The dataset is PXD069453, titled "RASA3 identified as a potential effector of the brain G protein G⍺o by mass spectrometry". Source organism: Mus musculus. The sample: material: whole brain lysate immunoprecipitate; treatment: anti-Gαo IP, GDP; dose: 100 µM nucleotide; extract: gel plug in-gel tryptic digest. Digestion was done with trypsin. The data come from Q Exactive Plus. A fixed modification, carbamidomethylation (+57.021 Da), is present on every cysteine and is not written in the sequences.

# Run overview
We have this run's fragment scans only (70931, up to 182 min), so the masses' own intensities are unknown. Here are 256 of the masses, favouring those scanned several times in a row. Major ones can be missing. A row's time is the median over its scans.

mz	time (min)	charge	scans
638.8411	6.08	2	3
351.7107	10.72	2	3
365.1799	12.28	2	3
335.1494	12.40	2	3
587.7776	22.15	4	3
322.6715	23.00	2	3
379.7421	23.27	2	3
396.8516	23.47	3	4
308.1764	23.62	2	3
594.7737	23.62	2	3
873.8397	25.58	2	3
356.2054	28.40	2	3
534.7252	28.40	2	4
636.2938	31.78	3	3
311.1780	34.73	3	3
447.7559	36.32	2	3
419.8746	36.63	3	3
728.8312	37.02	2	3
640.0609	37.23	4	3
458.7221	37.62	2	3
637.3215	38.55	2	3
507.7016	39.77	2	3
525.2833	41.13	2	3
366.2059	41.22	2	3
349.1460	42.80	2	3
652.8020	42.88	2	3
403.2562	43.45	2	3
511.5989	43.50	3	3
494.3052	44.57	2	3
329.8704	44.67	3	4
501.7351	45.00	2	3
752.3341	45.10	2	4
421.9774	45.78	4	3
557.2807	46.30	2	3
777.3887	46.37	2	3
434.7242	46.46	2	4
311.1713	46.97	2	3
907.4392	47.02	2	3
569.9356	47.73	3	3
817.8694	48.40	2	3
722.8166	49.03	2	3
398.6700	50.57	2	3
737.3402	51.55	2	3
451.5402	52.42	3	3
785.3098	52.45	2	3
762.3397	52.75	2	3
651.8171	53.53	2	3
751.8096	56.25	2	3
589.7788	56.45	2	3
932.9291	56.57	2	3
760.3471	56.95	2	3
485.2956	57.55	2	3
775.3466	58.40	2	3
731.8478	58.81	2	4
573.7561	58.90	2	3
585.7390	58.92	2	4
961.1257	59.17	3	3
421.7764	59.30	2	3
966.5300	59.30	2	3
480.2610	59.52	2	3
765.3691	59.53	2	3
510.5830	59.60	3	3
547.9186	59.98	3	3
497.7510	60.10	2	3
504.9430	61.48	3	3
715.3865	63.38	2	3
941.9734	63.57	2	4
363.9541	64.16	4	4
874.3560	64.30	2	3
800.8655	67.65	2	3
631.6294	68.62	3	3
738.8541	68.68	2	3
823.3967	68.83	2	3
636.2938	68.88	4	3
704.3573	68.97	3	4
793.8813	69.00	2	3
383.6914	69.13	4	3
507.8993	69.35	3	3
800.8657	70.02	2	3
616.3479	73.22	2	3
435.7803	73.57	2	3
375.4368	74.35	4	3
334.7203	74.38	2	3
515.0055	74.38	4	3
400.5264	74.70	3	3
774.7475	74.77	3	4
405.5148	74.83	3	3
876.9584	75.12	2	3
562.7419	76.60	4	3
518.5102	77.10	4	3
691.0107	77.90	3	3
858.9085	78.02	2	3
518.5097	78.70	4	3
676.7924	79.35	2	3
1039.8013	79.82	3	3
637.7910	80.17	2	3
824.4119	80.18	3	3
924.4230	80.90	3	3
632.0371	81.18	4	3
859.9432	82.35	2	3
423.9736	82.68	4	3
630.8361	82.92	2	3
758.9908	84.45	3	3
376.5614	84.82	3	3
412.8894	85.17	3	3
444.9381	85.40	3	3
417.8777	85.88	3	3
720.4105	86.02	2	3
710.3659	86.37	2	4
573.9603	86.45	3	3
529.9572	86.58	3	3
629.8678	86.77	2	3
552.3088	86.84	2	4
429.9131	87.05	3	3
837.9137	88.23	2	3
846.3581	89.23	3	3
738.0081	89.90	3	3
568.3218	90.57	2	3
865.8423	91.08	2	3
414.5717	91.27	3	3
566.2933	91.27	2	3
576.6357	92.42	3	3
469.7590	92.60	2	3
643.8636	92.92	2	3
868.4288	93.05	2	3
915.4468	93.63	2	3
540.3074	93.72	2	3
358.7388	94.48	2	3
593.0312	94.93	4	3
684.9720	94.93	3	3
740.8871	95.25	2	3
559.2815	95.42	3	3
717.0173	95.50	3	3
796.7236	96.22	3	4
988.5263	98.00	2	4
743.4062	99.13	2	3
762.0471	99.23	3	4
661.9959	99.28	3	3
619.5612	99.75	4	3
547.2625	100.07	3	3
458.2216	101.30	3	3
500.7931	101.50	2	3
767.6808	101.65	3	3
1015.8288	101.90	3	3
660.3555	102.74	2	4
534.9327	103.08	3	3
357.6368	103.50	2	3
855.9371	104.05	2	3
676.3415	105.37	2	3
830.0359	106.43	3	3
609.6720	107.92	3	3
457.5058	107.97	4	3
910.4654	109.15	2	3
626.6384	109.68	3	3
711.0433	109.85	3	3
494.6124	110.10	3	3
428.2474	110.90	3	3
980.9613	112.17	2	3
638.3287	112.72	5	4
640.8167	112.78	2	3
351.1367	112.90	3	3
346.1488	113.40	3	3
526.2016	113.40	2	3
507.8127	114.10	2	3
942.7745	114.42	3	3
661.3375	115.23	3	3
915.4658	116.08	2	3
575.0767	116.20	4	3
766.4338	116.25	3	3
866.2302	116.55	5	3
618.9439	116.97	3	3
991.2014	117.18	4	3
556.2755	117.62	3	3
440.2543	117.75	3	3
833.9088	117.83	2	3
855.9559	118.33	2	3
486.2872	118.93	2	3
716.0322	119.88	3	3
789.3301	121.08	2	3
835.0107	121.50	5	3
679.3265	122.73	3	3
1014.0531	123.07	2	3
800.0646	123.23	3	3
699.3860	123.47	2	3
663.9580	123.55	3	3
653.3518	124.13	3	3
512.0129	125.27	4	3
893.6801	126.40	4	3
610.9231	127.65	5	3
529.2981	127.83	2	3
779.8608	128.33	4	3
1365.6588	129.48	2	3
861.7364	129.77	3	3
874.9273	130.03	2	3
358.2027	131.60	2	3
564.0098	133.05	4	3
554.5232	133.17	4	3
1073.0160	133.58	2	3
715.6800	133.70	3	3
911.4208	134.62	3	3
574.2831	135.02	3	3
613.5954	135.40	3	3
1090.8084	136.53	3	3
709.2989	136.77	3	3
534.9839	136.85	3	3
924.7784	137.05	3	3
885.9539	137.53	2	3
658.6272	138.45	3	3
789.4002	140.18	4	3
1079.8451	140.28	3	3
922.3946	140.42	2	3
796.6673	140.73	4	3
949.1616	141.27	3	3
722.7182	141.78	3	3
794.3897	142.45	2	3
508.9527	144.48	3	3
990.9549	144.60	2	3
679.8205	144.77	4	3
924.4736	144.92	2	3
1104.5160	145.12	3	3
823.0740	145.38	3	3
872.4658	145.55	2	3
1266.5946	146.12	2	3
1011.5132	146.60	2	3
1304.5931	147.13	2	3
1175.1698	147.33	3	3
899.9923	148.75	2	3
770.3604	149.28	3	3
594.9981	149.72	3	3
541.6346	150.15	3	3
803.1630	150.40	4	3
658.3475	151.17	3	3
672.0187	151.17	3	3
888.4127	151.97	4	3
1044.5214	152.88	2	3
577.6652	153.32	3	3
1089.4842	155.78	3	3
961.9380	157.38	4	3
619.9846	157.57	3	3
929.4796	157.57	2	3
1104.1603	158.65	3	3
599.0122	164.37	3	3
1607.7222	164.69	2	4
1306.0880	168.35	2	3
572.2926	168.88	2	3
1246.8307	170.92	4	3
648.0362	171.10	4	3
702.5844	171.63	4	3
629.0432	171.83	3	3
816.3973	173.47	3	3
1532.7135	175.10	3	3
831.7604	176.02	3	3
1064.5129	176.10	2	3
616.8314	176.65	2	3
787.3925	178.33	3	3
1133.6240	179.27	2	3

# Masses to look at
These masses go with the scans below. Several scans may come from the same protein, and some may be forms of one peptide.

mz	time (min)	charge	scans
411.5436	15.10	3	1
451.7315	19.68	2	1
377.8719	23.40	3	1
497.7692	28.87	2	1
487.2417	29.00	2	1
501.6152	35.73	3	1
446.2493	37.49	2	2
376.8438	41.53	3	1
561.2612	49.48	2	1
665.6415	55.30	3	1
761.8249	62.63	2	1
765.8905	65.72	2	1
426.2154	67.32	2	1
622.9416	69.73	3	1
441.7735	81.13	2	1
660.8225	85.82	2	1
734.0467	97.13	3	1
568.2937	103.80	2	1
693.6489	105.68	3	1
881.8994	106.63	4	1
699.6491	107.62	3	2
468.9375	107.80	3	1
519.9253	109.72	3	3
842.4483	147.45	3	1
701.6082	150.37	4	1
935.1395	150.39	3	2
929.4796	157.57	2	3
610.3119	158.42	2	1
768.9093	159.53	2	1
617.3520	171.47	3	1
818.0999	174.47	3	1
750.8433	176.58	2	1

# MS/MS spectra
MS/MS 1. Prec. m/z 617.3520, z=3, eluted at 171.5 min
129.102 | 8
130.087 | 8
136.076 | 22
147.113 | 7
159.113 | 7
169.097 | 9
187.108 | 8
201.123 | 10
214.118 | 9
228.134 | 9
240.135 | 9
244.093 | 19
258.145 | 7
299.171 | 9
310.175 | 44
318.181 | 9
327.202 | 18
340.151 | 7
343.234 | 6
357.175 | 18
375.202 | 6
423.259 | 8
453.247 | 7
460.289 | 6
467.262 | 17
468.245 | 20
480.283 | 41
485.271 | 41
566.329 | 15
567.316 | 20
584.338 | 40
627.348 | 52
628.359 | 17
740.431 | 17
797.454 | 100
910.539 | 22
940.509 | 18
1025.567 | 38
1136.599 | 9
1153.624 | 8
Leading candidate: VSALNVLQDLGLFGLYK
Match probability: 99%
Assignments:
129.102: y1-H2O
130.087: y1-NH3
136.076: imm. Y
147.113: y1
159.113: a2
169.097: b2-H2O
187.108: b2
214.118: int. NV
228.134: int. LN
240.135: b3-H2O
244.093: int. QD
258.145: b3
299.171: int. ALN
310.175: y2
318.181: int. GLF
327.202: int. LNV
357.175: int. LQD
375.202: int. GLFG
423.259: y3
467.262: b5-H2O
468.245: b5-NH3
480.283: y4
485.271: b5
566.329: b6-H2O
567.316: b6-NH3
584.338: b6
627.348: y5
740.431: y6
797.454: y7
910.539: y8
940.509: b9
1025.567: y9
1136.599: y10-NH3
1153.624: y10

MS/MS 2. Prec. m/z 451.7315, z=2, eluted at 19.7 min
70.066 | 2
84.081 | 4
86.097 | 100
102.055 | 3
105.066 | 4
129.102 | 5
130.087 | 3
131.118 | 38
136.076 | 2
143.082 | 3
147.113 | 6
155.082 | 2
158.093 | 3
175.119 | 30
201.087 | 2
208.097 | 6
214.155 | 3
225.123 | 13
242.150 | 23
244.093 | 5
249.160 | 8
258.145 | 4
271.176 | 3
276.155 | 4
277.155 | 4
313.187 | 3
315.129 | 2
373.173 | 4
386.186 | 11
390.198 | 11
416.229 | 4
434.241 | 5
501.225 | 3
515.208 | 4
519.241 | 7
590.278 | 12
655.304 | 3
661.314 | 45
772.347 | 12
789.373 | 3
Leading candidate: LQAAENEK
Match probability: 99%
Assignments:
84.081: imm. K-NH3
86.097: imm. L/I
102.055: imm. E
129.102: y1-H2O
130.087: y1-NH3
143.082: int. AA
147.113: y1
201.087: int. AE
214.155: a2
225.123: b2-NH3
242.150: b2
244.093: int. EN
258.145: y2-H2O
276.155: y2
313.187: b3
315.129: int. AEN
373.173: y3-NH3
386.186: y7-H2O²⁺
390.198: y3
501.225: y4-H2O
519.241: y4
590.278: y5
661.314: y6
772.347: y7-NH3
789.373: y7

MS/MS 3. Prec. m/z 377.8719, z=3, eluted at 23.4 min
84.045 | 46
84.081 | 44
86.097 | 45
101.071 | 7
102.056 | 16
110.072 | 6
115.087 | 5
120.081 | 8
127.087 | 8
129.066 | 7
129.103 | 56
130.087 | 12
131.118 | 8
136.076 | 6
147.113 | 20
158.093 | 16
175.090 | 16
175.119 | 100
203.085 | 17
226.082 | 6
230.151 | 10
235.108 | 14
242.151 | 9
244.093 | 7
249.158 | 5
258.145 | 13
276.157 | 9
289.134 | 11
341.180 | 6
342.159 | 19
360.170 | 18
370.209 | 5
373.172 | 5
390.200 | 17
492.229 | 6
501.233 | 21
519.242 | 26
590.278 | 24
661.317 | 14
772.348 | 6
Compared with scan 2, the neutral mass is about 229.15 Da heavier. Recurring here: that scan's y1, y2, y3, y4, y5 and y6.
Leading candidate: TKLQAAENEK
Match probability: 99%
Assignments:
84.045: imm. E-H2O
84.081: imm. K-NH3
86.097: imm. L/I
101.071: imm. Q
102.056: imm. E
129.103: y1-H2O
130.087: y1-NH3
147.113: y1
230.151: b2
258.145: y2-H2O
276.157: y2
373.172: y3-NH3
390.200: y3
501.233: y4-H2O
519.242: y4
590.278: y5
661.317: y6
772.348: y7-NH3

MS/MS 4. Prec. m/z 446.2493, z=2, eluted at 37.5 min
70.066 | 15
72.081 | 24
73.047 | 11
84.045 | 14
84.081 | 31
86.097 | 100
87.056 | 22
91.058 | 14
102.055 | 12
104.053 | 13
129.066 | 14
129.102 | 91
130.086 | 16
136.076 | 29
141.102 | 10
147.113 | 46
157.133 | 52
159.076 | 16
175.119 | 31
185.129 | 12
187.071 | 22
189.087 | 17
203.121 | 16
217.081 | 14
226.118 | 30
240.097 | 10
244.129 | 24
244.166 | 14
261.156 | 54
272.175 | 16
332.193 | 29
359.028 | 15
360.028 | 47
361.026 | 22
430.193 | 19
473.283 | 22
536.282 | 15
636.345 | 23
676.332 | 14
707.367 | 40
Leading candidate: AISPVYNK
Match probability: 15%
Could also be: AISSSAISR 10%
Assignments (top candidate):
70.066: imm. P
72.081: imm. V
84.081: imm. K-NH3
86.097: imm. L/I
87.056: imm. N
129.102: y1-H2O
130.086: y1-NH3
136.076: imm. Y
147.113: y1
157.133: a2
185.129: b2
244.129: y2-NH3
244.166: a3
261.156: y2
707.367: y6

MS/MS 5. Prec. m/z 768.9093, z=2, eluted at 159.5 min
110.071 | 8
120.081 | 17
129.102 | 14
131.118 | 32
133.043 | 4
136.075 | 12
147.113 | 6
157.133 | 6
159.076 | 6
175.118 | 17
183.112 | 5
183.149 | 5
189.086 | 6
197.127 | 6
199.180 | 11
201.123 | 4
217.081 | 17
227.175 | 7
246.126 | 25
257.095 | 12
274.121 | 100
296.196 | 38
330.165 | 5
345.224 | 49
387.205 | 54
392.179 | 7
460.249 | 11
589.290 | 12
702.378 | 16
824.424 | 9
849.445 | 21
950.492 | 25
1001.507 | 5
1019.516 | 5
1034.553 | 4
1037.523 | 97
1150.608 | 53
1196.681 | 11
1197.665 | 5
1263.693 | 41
Leading candidate: LCLISTFLEDGIR
Match probability: 99%
Assignments:
120.081: imm. F
133.043: imm. C(cam)
175.118: y1
183.112: int. IS-H2O
189.086: int. ST
199.180: int. LI-CO
201.123: int. IS
227.175: int. LI
246.126: a2
274.121: b2
345.224: y3
387.205: b3
460.249: y4
589.290: y5
702.378: y6
849.445: y7
950.492: y8
1019.516: y9-H2O
1037.523: y9
1150.608: y10
1263.693: y11

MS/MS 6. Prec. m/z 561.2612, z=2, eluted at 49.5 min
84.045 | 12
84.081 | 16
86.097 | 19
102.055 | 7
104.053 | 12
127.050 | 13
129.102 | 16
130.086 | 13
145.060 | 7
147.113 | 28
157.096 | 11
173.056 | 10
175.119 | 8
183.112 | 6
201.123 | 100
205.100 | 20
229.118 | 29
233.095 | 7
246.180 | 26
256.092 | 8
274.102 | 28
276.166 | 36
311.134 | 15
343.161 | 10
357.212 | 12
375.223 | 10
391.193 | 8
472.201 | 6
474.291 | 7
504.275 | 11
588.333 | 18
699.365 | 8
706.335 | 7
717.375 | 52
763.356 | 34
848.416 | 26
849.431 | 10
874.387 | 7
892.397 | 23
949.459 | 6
Leading candidate: GDTMENVEVK
Match probability: 99%
Assignments:
84.045: imm. E-H2O
84.081: imm. K-NH3
102.055: imm. E
104.053: imm. M
129.102: y1-H2O
130.086: y1-NH3
145.060: a2
147.113: y1
173.056: b2
246.180: y2
256.092: b3-H2O
274.102: b3
343.161: int. ENV
357.212: y3-H2O
375.223: y3
472.201: int. ENVE
474.291: y4
588.333: y5
699.365: y6-H2O
717.375: y6
848.416: y7
949.459: y8

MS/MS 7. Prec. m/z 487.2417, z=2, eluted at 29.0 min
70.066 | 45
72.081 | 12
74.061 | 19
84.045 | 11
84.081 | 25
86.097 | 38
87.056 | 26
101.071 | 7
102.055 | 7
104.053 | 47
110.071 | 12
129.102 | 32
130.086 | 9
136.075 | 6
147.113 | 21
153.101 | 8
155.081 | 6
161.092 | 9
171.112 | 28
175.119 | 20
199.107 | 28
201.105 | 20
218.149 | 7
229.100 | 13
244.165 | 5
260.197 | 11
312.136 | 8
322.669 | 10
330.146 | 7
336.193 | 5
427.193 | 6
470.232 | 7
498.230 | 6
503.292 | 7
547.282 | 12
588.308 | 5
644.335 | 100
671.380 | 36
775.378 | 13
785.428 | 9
Leading candidate: TPMPGSGQAK
Match probability: 99%
Assignments:
70.066: imm. P
74.061: a1
84.045: imm. Q-NH3
84.081: imm. K-NH3
101.071: imm. Q
104.053: imm. M
129.102: y1-H2O
130.086: y1-NH3
147.113: y1
155.081: int. PG
171.112: a2
199.107: b2
201.105: int. PM-CO
218.149: y2
229.100: int. PM
312.136: b3-H2O
322.669: y7²⁺
330.146: b3
427.193: b4
498.230: int. PGSGQA
547.282: y6
644.335: y7
775.378: y8

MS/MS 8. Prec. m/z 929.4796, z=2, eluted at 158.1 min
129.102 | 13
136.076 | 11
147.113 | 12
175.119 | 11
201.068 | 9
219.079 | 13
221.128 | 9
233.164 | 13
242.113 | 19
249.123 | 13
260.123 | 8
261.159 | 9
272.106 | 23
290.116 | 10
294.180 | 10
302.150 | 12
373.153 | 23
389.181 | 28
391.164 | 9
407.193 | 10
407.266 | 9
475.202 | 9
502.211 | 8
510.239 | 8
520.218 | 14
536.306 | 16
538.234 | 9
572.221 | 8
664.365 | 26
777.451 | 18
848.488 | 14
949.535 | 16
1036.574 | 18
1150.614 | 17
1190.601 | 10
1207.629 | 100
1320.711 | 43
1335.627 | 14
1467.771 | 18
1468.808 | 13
Leading candidate: MSATFIGNSTAIQELFK
Match probability: 90%
Assignments:
129.102: y1-H2O
147.113: y1
201.068: b2-H2O
219.079: b2
221.128: int. TF-CO
233.164: int. FI-CO
242.113: int. SAT-H2O
249.123: int. TF
260.123: int. SAT
261.159: int. FI
272.106: b3-H2O
290.116: b3
294.180: y2
373.153: b4-H2O
391.164: b4
407.193: int. SATF
407.266: y3
510.239: a5
520.218: b5-H2O
536.306: y4
538.234: b5
664.365: y5
777.451: y6
848.488: y7
949.535: y8
1036.574: y9
1150.614: y10
1190.601: y11-NH3
1207.629: y11
1320.711: y12
1467.771: y13

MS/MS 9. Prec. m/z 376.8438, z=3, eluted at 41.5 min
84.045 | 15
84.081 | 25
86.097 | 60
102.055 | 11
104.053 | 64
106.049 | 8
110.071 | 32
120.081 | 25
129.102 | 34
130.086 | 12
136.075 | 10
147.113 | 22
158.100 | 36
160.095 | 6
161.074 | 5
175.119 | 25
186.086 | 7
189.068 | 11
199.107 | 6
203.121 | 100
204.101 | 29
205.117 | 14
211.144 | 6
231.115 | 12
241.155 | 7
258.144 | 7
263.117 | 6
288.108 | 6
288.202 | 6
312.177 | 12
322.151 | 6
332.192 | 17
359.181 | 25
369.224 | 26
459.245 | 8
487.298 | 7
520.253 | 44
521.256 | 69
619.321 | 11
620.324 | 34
Leading candidate: SM[Oxidation]FAGVPTM[Oxidation]R
Match probability: 99%
Assignments:
104.053: imm. M
120.081: imm. F
175.119: y1
322.151: y2
520.253: y4
619.321: y5

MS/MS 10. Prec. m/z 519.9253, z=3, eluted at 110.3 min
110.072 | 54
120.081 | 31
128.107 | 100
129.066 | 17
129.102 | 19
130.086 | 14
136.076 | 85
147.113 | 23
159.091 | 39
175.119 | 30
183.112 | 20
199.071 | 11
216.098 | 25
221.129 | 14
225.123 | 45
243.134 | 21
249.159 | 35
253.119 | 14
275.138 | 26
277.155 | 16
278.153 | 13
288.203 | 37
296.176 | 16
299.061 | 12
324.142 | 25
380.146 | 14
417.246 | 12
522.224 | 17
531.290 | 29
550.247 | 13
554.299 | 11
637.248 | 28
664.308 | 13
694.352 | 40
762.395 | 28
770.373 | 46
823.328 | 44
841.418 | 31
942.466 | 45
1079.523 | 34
Leading candidate: unidentified

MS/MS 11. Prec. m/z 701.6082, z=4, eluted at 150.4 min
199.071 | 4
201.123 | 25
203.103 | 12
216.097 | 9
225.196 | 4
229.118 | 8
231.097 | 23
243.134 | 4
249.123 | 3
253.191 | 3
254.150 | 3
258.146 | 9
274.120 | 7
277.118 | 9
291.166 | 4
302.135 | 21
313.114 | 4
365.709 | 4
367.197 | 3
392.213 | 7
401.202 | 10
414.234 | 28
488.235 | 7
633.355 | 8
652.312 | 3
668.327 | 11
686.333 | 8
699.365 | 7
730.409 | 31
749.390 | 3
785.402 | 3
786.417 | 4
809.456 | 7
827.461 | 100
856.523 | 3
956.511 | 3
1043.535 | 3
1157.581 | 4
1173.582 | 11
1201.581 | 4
Leading candidate: TEAVSPTVSQLSAVFENSEPPGALTSGK
Match probability: 99%
Assignments:
201.123: int. TV
203.103: a2
216.097: int. SQ
231.097: b2
249.123: int. FE-CO
258.146: int. AVS
277.118: int. FE
291.166: y3
302.135: b3
365.709: y8²⁺
392.213: y4
401.202: b4
414.234: y9²⁺
488.235: b5
633.355: y7
668.327: b7-H2O
686.333: b7
730.409: y8
785.402: b8
809.456: y9-H2O
827.461: y9
956.511: y10
1043.535: y11
1157.581: y12

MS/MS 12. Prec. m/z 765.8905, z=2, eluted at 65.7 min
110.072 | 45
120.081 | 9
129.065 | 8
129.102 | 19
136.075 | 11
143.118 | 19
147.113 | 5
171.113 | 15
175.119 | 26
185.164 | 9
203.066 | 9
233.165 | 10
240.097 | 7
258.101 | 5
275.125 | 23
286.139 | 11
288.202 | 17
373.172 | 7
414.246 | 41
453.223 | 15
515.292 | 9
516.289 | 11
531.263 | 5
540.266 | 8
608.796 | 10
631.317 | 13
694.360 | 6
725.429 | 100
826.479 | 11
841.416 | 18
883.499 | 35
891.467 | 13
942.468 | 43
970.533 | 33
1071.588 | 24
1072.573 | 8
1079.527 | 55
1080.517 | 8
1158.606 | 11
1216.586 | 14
Leading candidate: GLDSSTSGTPLTPAAR
Match probability: 99%
Assignments:
143.118: a2
171.113: b2
175.119: y1
203.066: int. DS
286.139: b3
373.172: b4
414.246: y4
515.292: y5
725.429: y7
826.479: y8
883.499: y9
970.533: y10
1158.606: y12

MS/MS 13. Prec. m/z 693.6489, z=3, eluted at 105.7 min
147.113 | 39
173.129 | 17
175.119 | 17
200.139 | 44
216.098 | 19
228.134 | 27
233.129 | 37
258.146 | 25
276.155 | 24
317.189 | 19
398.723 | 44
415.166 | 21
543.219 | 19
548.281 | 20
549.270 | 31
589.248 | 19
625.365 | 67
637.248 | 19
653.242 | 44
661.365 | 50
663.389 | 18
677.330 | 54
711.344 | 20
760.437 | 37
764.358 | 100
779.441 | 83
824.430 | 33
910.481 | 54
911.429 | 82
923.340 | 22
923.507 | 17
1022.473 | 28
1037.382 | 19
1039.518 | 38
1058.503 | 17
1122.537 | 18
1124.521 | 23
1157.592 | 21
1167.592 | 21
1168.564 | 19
Leading candidate: IEGFPFAEETDMYPEFR with an M+1 precursor
Match probability: 60%
Could also be: AKAEENPGDSSSENSNGKEK with an M+1 precursor 10%
Assignments (top candidate):
175.119: y1
548.281: y4
711.344: y5

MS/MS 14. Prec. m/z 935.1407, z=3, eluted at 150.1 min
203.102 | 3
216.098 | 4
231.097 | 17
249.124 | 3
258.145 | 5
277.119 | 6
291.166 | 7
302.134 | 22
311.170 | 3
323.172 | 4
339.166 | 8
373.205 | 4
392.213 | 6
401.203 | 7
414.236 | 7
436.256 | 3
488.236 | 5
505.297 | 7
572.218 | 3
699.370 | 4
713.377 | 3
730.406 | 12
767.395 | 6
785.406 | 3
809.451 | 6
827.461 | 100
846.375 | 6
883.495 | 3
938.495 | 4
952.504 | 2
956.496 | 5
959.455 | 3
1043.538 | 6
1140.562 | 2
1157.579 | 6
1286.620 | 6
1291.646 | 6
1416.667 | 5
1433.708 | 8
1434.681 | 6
The same neutral mass as scan 11, at another charge and at about the same time. Recurring here: scan 11's y3, y4, y8, y9, y9²⁺, y10, y11 and y12.
Leading candidate: TEAVSPTVSQLSAVFENSEPPGALTSGK
Match probability: 99%
Assignments:
203.102: a2
216.098: int. SQ
231.097: b2
249.124: int. FE-CO
258.145: int. AVS
277.119: int. FE
291.166: y3
302.134: b3
323.172: int. PPGA
373.205: a4
392.213: y4
401.203: b4
414.236: y9²⁺
436.256: int. PPGAL
488.236: b5
505.297: y5
713.377: y8-NH3
730.406: y8
767.395: b8-H2O
785.406: b8
809.451: y9-H2O
827.461: y9
938.495: y10-H2O
956.496: y10
1043.538: y11
1140.562: y12-NH3
1157.579: y12
1286.620: y13
1416.667: y14-NH3

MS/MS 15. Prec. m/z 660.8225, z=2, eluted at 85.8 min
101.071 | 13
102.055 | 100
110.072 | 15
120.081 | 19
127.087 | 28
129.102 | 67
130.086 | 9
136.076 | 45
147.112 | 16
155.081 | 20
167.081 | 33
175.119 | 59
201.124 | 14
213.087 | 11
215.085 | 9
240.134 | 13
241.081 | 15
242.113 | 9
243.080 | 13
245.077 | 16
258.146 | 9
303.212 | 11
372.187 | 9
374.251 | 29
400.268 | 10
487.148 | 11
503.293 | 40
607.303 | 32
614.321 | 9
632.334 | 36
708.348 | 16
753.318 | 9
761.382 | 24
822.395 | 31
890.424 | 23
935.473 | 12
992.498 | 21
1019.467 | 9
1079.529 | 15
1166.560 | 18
Leading candidate: GPSSGLNTPGMFR
Match probability: 99%
Assignments:
120.081: imm. F
127.087: a2
155.081: b2
175.119: y1
240.134: int. SGL-H2O
242.113: b3
258.146: int. SGL
372.187: int. SGLN
607.303: y5
708.348: y6
822.395: y7
935.473: y8
992.498: y9
1079.529: y10
1166.560: y11

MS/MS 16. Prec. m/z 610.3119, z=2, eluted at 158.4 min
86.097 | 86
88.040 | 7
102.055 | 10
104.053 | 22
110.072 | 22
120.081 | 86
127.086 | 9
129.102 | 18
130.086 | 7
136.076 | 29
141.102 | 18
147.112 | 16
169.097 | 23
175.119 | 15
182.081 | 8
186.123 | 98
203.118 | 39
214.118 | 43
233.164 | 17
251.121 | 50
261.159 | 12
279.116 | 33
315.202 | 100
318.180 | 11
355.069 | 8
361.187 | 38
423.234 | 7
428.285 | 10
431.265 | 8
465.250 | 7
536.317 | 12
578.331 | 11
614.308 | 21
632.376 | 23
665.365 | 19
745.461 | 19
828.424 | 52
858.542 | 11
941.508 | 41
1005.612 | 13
Leading candidate: FMIYELFTR
Match probability: 99%
Assignments:
86.097: imm. L/I
102.055: imm. E
104.053: imm. M
120.081: imm. F
136.076: imm. Y
175.119: y1
233.164: int. LF-CO
251.121: a2
261.159: int. LF
279.116: b2
423.234: y3
536.317: y4
665.365: y5
828.424: y6
941.508: y7

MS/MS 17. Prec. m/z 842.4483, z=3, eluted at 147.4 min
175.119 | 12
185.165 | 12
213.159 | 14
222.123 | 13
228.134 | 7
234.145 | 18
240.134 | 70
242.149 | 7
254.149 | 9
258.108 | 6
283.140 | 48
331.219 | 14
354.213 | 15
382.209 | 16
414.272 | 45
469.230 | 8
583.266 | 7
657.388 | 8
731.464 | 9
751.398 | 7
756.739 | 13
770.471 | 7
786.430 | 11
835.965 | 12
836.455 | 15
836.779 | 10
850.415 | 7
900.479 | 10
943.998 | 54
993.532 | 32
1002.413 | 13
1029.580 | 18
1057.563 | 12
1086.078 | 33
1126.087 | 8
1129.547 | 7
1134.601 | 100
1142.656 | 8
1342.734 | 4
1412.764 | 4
Leading candidate: EKPGQVSEVAQLISQTLEQERR
Match probability: 90%
Assignments:
175.119: y1
222.123: y3-NH3²⁺
228.134: int. QV
240.134: b2-H2O
242.149: int. QL
258.108: int. EQ
283.140: int. PGQ
331.219: y2
382.209: int. PGQV
469.230: b9-NH3²⁺
756.739: y20³⁺
786.430: y13²⁺
835.965: y14²⁺
836.455: parent-H2O³⁺
836.779: parent-NH3³⁺
900.479: y15²⁺
943.998: y16²⁺
993.532: y17²⁺
1057.563: y18²⁺
1086.078: y19²⁺
1126.087: y20-NH3²⁺
1129.547: y9-NH3
1134.601: y20²⁺

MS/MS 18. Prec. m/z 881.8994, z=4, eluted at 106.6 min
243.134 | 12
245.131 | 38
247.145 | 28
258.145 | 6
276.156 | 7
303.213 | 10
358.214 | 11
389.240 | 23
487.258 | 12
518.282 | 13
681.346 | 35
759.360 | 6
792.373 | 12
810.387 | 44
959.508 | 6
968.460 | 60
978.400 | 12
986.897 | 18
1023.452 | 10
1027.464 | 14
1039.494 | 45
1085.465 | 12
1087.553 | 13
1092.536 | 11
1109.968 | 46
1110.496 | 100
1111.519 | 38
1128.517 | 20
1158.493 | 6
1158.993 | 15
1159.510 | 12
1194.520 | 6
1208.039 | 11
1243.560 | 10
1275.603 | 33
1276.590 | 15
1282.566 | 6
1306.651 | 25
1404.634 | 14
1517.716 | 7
Leading candidate: VFNTYSNEDYDRRNDDVDPVAASAEYELEK
Match probability: 90%
Assignments:
243.134: int. EL
247.145: b2
258.145: y2-H2O
276.156: y2
389.240: y3
518.282: y4
681.346: y5
792.373: y6-H2O
810.387: y6
968.460: y8
1039.494: y9
1109.968: b18²⁺
1158.493: b19²⁺
1158.993: b19²⁺ isotope
1208.039: b20²⁺
1276.590: y22-H2O²⁺
1306.651: y12

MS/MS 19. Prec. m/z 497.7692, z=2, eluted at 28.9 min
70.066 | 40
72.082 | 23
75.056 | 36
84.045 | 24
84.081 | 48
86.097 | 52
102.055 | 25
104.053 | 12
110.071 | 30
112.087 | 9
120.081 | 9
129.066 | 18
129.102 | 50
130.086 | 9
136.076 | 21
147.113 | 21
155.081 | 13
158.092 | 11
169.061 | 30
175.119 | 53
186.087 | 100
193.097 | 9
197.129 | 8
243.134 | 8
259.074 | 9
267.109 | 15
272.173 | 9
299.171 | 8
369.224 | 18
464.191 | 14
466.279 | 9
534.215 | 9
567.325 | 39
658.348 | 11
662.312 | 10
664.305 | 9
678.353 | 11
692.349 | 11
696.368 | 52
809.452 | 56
Leading candidate: GQLETYKR
Match probability: 99%
Assignments:
84.045: imm. E-H2O
84.081: imm. K-NH3
86.097: imm. L/I
102.055: imm. E
112.087: imm. R-NH3
136.076: imm. Y
158.092: a2
169.061: b2-NH3
175.119: y1
186.087: b2
243.134: int. LE
299.171: b3
466.279: y3
567.325: y4
678.353: y5-H2O
696.368: y5
809.452: y6

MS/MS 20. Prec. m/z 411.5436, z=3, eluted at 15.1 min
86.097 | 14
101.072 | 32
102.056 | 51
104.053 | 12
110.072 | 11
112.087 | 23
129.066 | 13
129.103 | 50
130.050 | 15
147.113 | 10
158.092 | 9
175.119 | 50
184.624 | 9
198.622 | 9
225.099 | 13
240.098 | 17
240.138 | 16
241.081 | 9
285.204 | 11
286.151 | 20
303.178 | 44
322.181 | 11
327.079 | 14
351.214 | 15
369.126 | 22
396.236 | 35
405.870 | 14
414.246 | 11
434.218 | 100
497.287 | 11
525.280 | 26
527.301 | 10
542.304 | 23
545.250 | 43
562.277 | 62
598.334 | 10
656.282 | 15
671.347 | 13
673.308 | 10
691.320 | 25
Leading candidate: RKEQEQMQR
Match probability: 99%
Assignments:
101.072: imm. Q
102.056: imm. E
104.053: imm. M
112.087: imm. R-NH3
158.092: y1-NH3
175.119: y1
198.622: b3-H2O²⁺
285.204: b2
286.151: y2-NH3
303.178: y2
396.236: b3-H2O
405.870: parent-NH3³⁺
414.246: b3
434.218: y3
525.280: b4-NH3
542.304: b4
545.250: y4-NH3
562.277: y4
671.347: b5
673.308: y5-H2O
691.320: y5

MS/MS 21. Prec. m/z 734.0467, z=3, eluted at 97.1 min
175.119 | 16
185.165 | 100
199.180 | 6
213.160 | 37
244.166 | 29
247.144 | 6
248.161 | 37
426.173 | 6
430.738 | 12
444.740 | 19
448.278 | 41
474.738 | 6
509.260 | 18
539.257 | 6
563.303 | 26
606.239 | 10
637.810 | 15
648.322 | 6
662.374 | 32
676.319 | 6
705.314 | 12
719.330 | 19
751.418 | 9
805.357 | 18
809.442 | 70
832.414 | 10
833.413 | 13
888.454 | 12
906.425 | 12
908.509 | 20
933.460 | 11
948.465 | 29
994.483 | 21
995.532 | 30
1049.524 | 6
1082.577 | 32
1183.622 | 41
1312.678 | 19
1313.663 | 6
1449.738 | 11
Leading candidate: LVSNHSLHETSSVFVDSLTK
Match probability: 99%
Assignments:
185.165: a2
213.160: b2
247.144: int. VF
248.161: y2
426.173: int. SNHS
444.740: b8²⁺
448.278: y4
509.260: b9²⁺
563.303: y5
637.810: b12-H2O²⁺
648.322: y12-NH3²⁺
662.374: y6
751.418: b7
809.442: y7
908.509: y8
994.483: y18²⁺
995.532: y9
1082.577: y10
1183.622: y11
1312.678: y12
1449.738: y13

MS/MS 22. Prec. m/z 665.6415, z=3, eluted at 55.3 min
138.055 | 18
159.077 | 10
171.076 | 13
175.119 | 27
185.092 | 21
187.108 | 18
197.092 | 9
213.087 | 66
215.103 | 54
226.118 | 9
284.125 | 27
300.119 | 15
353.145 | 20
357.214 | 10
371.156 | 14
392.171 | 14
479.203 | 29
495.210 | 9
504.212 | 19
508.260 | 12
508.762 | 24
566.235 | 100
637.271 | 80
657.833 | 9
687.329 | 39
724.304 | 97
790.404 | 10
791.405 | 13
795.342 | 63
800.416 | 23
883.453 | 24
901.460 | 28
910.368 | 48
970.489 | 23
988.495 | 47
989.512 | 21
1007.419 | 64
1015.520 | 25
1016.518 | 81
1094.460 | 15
Leading candidate: KDLTGGDLTSPDASASSCGR
Match probability: 99%
Assignments:
159.077: int. TG
175.119: y1
185.092: int. SP
213.087: int. PD
226.118: b2-H2O
284.125: int. PDA
300.119: int. SPD
357.214: b3
371.156: int. SPDA
392.171: y3
479.203: y4
495.210: y10-H2O²⁺
504.212: y10²⁺
566.235: y5
637.271: y6
687.329: b7
724.304: y7
795.342: y8
800.416: b8
883.453: b9-H2O
901.460: b9
910.368: y9
970.489: b10-H2O
988.495: b10
1007.419: y10
1094.460: y11

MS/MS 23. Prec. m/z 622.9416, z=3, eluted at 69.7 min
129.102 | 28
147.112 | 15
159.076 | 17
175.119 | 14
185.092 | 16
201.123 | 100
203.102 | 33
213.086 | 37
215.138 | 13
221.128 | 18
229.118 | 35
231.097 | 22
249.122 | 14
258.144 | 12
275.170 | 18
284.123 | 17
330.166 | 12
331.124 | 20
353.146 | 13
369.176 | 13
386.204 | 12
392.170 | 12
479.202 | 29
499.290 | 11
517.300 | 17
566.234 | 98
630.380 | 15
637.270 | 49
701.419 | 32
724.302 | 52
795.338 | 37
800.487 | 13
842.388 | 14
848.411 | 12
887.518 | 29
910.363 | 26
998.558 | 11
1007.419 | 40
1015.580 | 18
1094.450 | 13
Against scan 22, the neutral mass is about 128.10 Da lighter. The peaks in common include that scan's y4, y5, y6, y7, y8, y9, y10 and y11. Shifted by that mass: scan 22's b3 to 229.118 (b2 here).
Leading candidate: DLTGGDLTSPDASASSCGR
Match probability: 99%
Assignments:
159.076: int. TG
175.119: y1
185.092: int. SP
201.123: a2
213.086: int. PD
215.138: int. LT
229.118: b2
231.097: y4-H2O²⁺
284.123: int. PDA
330.166: b3
331.124: int. TGGD
369.176: b4-H2O
392.170: y3
479.202: y4
566.234: y5
637.270: y6
724.302: y7
795.338: y8
842.388: b9-H2O
910.363: y9
1007.419: y10
1094.450: y11

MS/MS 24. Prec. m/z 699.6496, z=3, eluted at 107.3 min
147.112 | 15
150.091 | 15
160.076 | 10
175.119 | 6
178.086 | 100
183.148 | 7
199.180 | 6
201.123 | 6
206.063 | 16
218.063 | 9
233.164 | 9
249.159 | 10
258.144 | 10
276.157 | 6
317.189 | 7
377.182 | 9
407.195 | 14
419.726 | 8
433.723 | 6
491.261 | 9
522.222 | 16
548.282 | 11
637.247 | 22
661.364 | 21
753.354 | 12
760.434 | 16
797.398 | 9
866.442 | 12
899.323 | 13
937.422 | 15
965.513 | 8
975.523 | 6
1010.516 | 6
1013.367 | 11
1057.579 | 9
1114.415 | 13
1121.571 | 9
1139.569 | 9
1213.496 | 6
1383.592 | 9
Leading candidate: IEGFPFAEETDM[Oxidation]YPEFR with an M+3 precursor
Match probability: 45%
Could also be: EVTDGIVSTFNM[Oxidation]HQQSCK 10%
Assignments (top candidate):
175.119: y1
548.282: y4
1383.592: b12

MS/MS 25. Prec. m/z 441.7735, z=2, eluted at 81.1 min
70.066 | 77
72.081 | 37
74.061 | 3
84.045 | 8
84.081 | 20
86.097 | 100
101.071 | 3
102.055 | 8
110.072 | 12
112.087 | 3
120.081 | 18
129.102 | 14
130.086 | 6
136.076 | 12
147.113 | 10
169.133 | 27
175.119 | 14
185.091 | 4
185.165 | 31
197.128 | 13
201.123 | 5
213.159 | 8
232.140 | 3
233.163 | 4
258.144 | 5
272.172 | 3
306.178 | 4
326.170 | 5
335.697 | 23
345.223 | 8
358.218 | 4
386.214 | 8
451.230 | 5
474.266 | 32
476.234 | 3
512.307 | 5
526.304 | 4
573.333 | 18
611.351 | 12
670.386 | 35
Leading candidate: VLPVELGR
Match probability: 99%
Assignments:
70.066: imm. P
72.081: imm. V
84.045: imm. E-H2O
86.097: imm. L/I
102.055: imm. E
112.087: imm. R-NH3
169.133: int. PV-CO
175.119: y1
185.165: a2
197.128: int. PV
213.159: b2
232.140: y2
326.170: int. PVE
335.697: y6²⁺
345.223: y3
474.266: y4
573.333: y5
670.386: y6

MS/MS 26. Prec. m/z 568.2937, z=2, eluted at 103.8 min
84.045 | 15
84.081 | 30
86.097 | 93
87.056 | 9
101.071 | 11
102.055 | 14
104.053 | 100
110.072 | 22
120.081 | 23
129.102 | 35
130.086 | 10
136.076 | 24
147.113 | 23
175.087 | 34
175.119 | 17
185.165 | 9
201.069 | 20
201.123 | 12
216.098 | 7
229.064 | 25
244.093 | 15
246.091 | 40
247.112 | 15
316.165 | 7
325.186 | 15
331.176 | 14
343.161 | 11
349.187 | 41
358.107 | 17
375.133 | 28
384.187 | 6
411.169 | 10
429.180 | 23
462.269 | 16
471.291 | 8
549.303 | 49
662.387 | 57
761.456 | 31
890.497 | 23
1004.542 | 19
Leading candidate: MNTVLDSSLR
Match probability: 90%
Assignments:
86.097: imm. L/I
87.056: imm. N
104.053: imm. M
175.119: y1
229.064: b2-NH3
246.091: b2
429.180: b4-NH3
462.269: y4
890.497: y8
1004.542: y9

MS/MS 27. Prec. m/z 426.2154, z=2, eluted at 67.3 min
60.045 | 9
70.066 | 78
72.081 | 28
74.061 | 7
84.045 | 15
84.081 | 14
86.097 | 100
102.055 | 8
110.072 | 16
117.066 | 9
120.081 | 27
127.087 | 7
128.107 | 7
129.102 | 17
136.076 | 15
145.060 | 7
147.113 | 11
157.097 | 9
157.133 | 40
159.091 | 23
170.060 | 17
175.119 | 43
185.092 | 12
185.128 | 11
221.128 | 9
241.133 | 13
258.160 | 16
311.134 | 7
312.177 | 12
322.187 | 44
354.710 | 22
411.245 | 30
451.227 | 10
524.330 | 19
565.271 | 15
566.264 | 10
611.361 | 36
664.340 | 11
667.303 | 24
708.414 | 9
Leading candidate: ALTDEFR
Match probability: 85%
Assignments:
74.061: imm. T
84.045: imm. E-H2O
86.097: imm. L/I
102.055: imm. E
120.081: imm. F
157.133: a2
175.119: y1
185.128: b2
322.187: y2
451.227: y3
667.303: y5

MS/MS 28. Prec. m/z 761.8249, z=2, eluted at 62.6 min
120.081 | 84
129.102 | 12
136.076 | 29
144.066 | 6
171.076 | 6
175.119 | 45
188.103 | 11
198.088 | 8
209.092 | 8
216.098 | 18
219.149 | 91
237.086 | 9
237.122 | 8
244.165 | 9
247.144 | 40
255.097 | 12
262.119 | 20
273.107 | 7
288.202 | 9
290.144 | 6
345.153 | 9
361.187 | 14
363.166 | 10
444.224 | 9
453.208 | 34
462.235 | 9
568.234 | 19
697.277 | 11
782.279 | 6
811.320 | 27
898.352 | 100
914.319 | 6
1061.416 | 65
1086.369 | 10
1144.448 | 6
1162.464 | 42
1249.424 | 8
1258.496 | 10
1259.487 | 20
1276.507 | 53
Leading candidate: VFNTYSNEDYDR
Match probability: 99%
Assignments:
120.081: imm. F
136.076: imm. Y
175.119: y1
188.103: int. NT-CO
198.088: int. NT-H2O
216.098: int. NT
219.149: a2
247.144: b2
262.119: int. FN
290.144: y2
345.153: int. FNT-H2O
361.187: b3
363.166: int. FNT
444.224: b4-H2O
453.208: y3
462.235: b4
568.234: y4
697.277: y5
811.320: y6
898.352: y7
1061.416: y8
1144.448: y9-H2O
1162.464: y9
1258.496: y10-H2O
1259.487: y10-NH3
1276.507: y10

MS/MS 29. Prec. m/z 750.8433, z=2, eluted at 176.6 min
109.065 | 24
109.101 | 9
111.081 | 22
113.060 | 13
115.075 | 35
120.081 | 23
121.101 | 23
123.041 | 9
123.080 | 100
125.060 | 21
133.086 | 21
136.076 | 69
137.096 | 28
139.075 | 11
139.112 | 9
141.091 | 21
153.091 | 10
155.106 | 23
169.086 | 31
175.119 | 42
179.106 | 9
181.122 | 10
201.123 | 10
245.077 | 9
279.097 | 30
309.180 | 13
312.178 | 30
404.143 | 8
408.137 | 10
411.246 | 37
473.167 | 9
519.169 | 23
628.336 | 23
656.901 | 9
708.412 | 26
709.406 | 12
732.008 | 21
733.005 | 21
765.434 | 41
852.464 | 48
Leading candidate: no reliable match

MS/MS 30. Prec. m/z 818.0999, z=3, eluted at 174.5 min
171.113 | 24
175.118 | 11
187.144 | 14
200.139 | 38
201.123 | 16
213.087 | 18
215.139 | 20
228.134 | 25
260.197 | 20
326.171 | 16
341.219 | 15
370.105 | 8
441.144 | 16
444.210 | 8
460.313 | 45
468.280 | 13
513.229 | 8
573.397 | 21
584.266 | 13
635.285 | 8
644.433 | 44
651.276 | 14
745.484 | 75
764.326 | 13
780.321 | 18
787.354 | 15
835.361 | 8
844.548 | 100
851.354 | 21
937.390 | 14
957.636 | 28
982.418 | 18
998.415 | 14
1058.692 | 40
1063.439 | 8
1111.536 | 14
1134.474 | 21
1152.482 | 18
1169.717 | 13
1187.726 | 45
Leading candidate: AVSDASAGDYGSAIETLVTAISLIK
Match probability: 99%
Assignments:
171.113: b2
187.144: y3²⁺
201.123: int. VT
215.139: int. TL
260.197: y2
444.210: b5
460.313: y4
513.229: b6-H2O
573.397: y5
584.266: b7-H2O
644.433: y6
745.484: y7
844.548: y8
937.390: b10
957.636: y9
1058.692: y10
1063.439: b12-H2O
1134.474: b13-H2O
1152.482: b13
1169.717: y11-H2O
1187.726: y11

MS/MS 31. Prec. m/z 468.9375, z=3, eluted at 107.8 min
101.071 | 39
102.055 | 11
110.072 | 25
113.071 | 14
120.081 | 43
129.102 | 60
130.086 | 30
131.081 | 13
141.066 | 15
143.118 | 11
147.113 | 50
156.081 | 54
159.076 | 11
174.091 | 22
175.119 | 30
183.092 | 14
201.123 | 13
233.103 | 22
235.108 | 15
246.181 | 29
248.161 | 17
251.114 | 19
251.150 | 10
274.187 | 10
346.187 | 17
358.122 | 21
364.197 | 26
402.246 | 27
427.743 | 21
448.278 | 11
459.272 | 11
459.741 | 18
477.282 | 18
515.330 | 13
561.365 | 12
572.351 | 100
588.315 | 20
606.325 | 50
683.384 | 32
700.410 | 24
Leading candidate: [Acetyl]-AHLLEVQGLQVR
Match probability: 85%
Assignments:
101.071: imm. Q
102.055: imm. E
110.072: imm. H
175.119: y1
233.103: b2-H2O
251.114: b2
251.150: int. HL
274.187: y2
346.187: b3-H2O
364.197: b3
402.246: y3
459.272: b4-H2O
477.282: b4
515.330: y4
572.351: y5
588.315: b5-H2O
606.325: b5
683.384: y6-NH3
700.410: y6

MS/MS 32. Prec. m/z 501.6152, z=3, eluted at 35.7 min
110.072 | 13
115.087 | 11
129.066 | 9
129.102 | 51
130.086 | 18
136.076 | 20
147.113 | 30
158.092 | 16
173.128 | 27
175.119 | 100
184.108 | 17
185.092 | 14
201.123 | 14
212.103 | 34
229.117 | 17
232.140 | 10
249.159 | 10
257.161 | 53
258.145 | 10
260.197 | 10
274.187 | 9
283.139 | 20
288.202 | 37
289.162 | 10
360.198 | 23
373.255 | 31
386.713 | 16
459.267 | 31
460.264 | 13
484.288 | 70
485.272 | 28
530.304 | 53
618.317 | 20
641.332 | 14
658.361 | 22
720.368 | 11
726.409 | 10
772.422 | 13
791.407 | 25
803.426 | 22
Leading candidate: KIQTTATTQAVQGR
Match probability: 90%
Assignments:
158.092: y1-NH3
175.119: y1
232.140: y2
360.198: y3
459.267: y4
530.304: y5
641.332: y6-NH3
658.361: y6
726.409: b7-H2O

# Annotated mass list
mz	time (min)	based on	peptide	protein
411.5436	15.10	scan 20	RKEQEQMQR	Ppp1r9a
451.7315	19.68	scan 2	LQAAENEK	Ppp1r9a
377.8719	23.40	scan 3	TKLQAAENEK	Ppp1r9a
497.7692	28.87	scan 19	GQLETYKR	Hook3
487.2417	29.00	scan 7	TPMPGSGQAK	Nde1
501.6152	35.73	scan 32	KIQTTATTQAVQGR	Nbea
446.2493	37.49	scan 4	AISPVYNK (only a guess)	-
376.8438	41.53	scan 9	SM[Oxidation]FAGVPTM[Oxidation]R	Surf4
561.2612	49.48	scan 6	GDTMENVEVK	Ppp1r9a
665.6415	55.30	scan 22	KDLTGGDLTSPDASASSCGR	Ppp1r9a
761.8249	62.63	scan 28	VFNTYSNEDYDR	Ppp1r9a
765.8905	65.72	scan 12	GLDSSTSGTPLTPAAR	Nde1
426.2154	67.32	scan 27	ALTDEFR	Fads1
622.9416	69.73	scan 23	DLTGGDLTSPDASASSCGR	Ppp1r9a
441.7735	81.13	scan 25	VLPVELGR	Fads1
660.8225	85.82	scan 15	GPSSGLNTPGMFR	Nde1
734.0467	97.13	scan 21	LVSNHSLHETSSVFVDSLTK	Flna
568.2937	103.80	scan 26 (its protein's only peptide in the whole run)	MNTVLDSSLR	Uncharacterized protein (Q8BQ58) (rests on one peptide)
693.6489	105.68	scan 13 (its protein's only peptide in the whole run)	IEGFPFAEETDMYPEFR with an M+1 precursor (uncertain)	Igsf9b, if the peptide is right (rests on one peptide)
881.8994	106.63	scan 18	VFNTYSNEDYDRRNDDVDPVAASAEYELEK	Ppp1r9a
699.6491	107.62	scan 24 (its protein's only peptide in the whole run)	IEGFPFAEETDM[Oxidation]YPEFR with an M+3 precursor (only a guess)	Igsf9b, if the peptide is right (rests on one peptide)
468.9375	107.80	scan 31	[Acetyl]-AHLLEVQGLQVR	Ppp1r9a
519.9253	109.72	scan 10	unknown	-
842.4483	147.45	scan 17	EKPGQVSEVAQLISQTLEQERR	Ppp1r9a
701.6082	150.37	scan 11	TEAVSPTVSQLSAVFENSEPPGALTSGK	Ppp1r9a
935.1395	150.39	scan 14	TEAVSPTVSQLSAVFENSEPPGALTSGK	Ppp1r9a
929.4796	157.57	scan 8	MSATFIGNSTAIQELFK	Tubb4b (or a close relative)
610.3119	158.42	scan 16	FMIYELFTR	Pde1a
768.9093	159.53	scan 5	LCLISTFLEDGIR	Surf4
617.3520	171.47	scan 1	VSALNVLQDLGLFGLYK	Slc25a12
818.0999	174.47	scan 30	AVSDASAGDYGSAIETLVTAISLIK	Cpsf6
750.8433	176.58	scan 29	unknown	-

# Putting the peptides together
- Scans 2, 3, 6, 11, 14, 17, 18, 20, 22, 23, 28 and 31: 11 peptides of Neurabin-1 (Ppp1r9a, H3BJD6). These scans cover residues 195-222, 363-382, 467-496, 592-613, 700-709, 799-810, 848-857 and 1269-1277 of its 1292 residues.
- Scans 5 and 9: 2 peptides of Surfeit locus protein 4 (Surf4, Q64310). These scans cover residues 31-43 and 140-149 of its 269 residues.
- Scans 7, 12 and 15: 3 peptides of Nuclear distribution protein nudE homolog 1 (Nde1, Q9CZA6). These scans cover residues 191-200, 221-233 and 235-250 of its 344 residues.
- Scans 25 and 27: 2 peptides of Acyl-CoA (8-3)-desaturase (Fads1, Q920L1). These scans cover residues 110-116 and 247-254 of its 447 residues.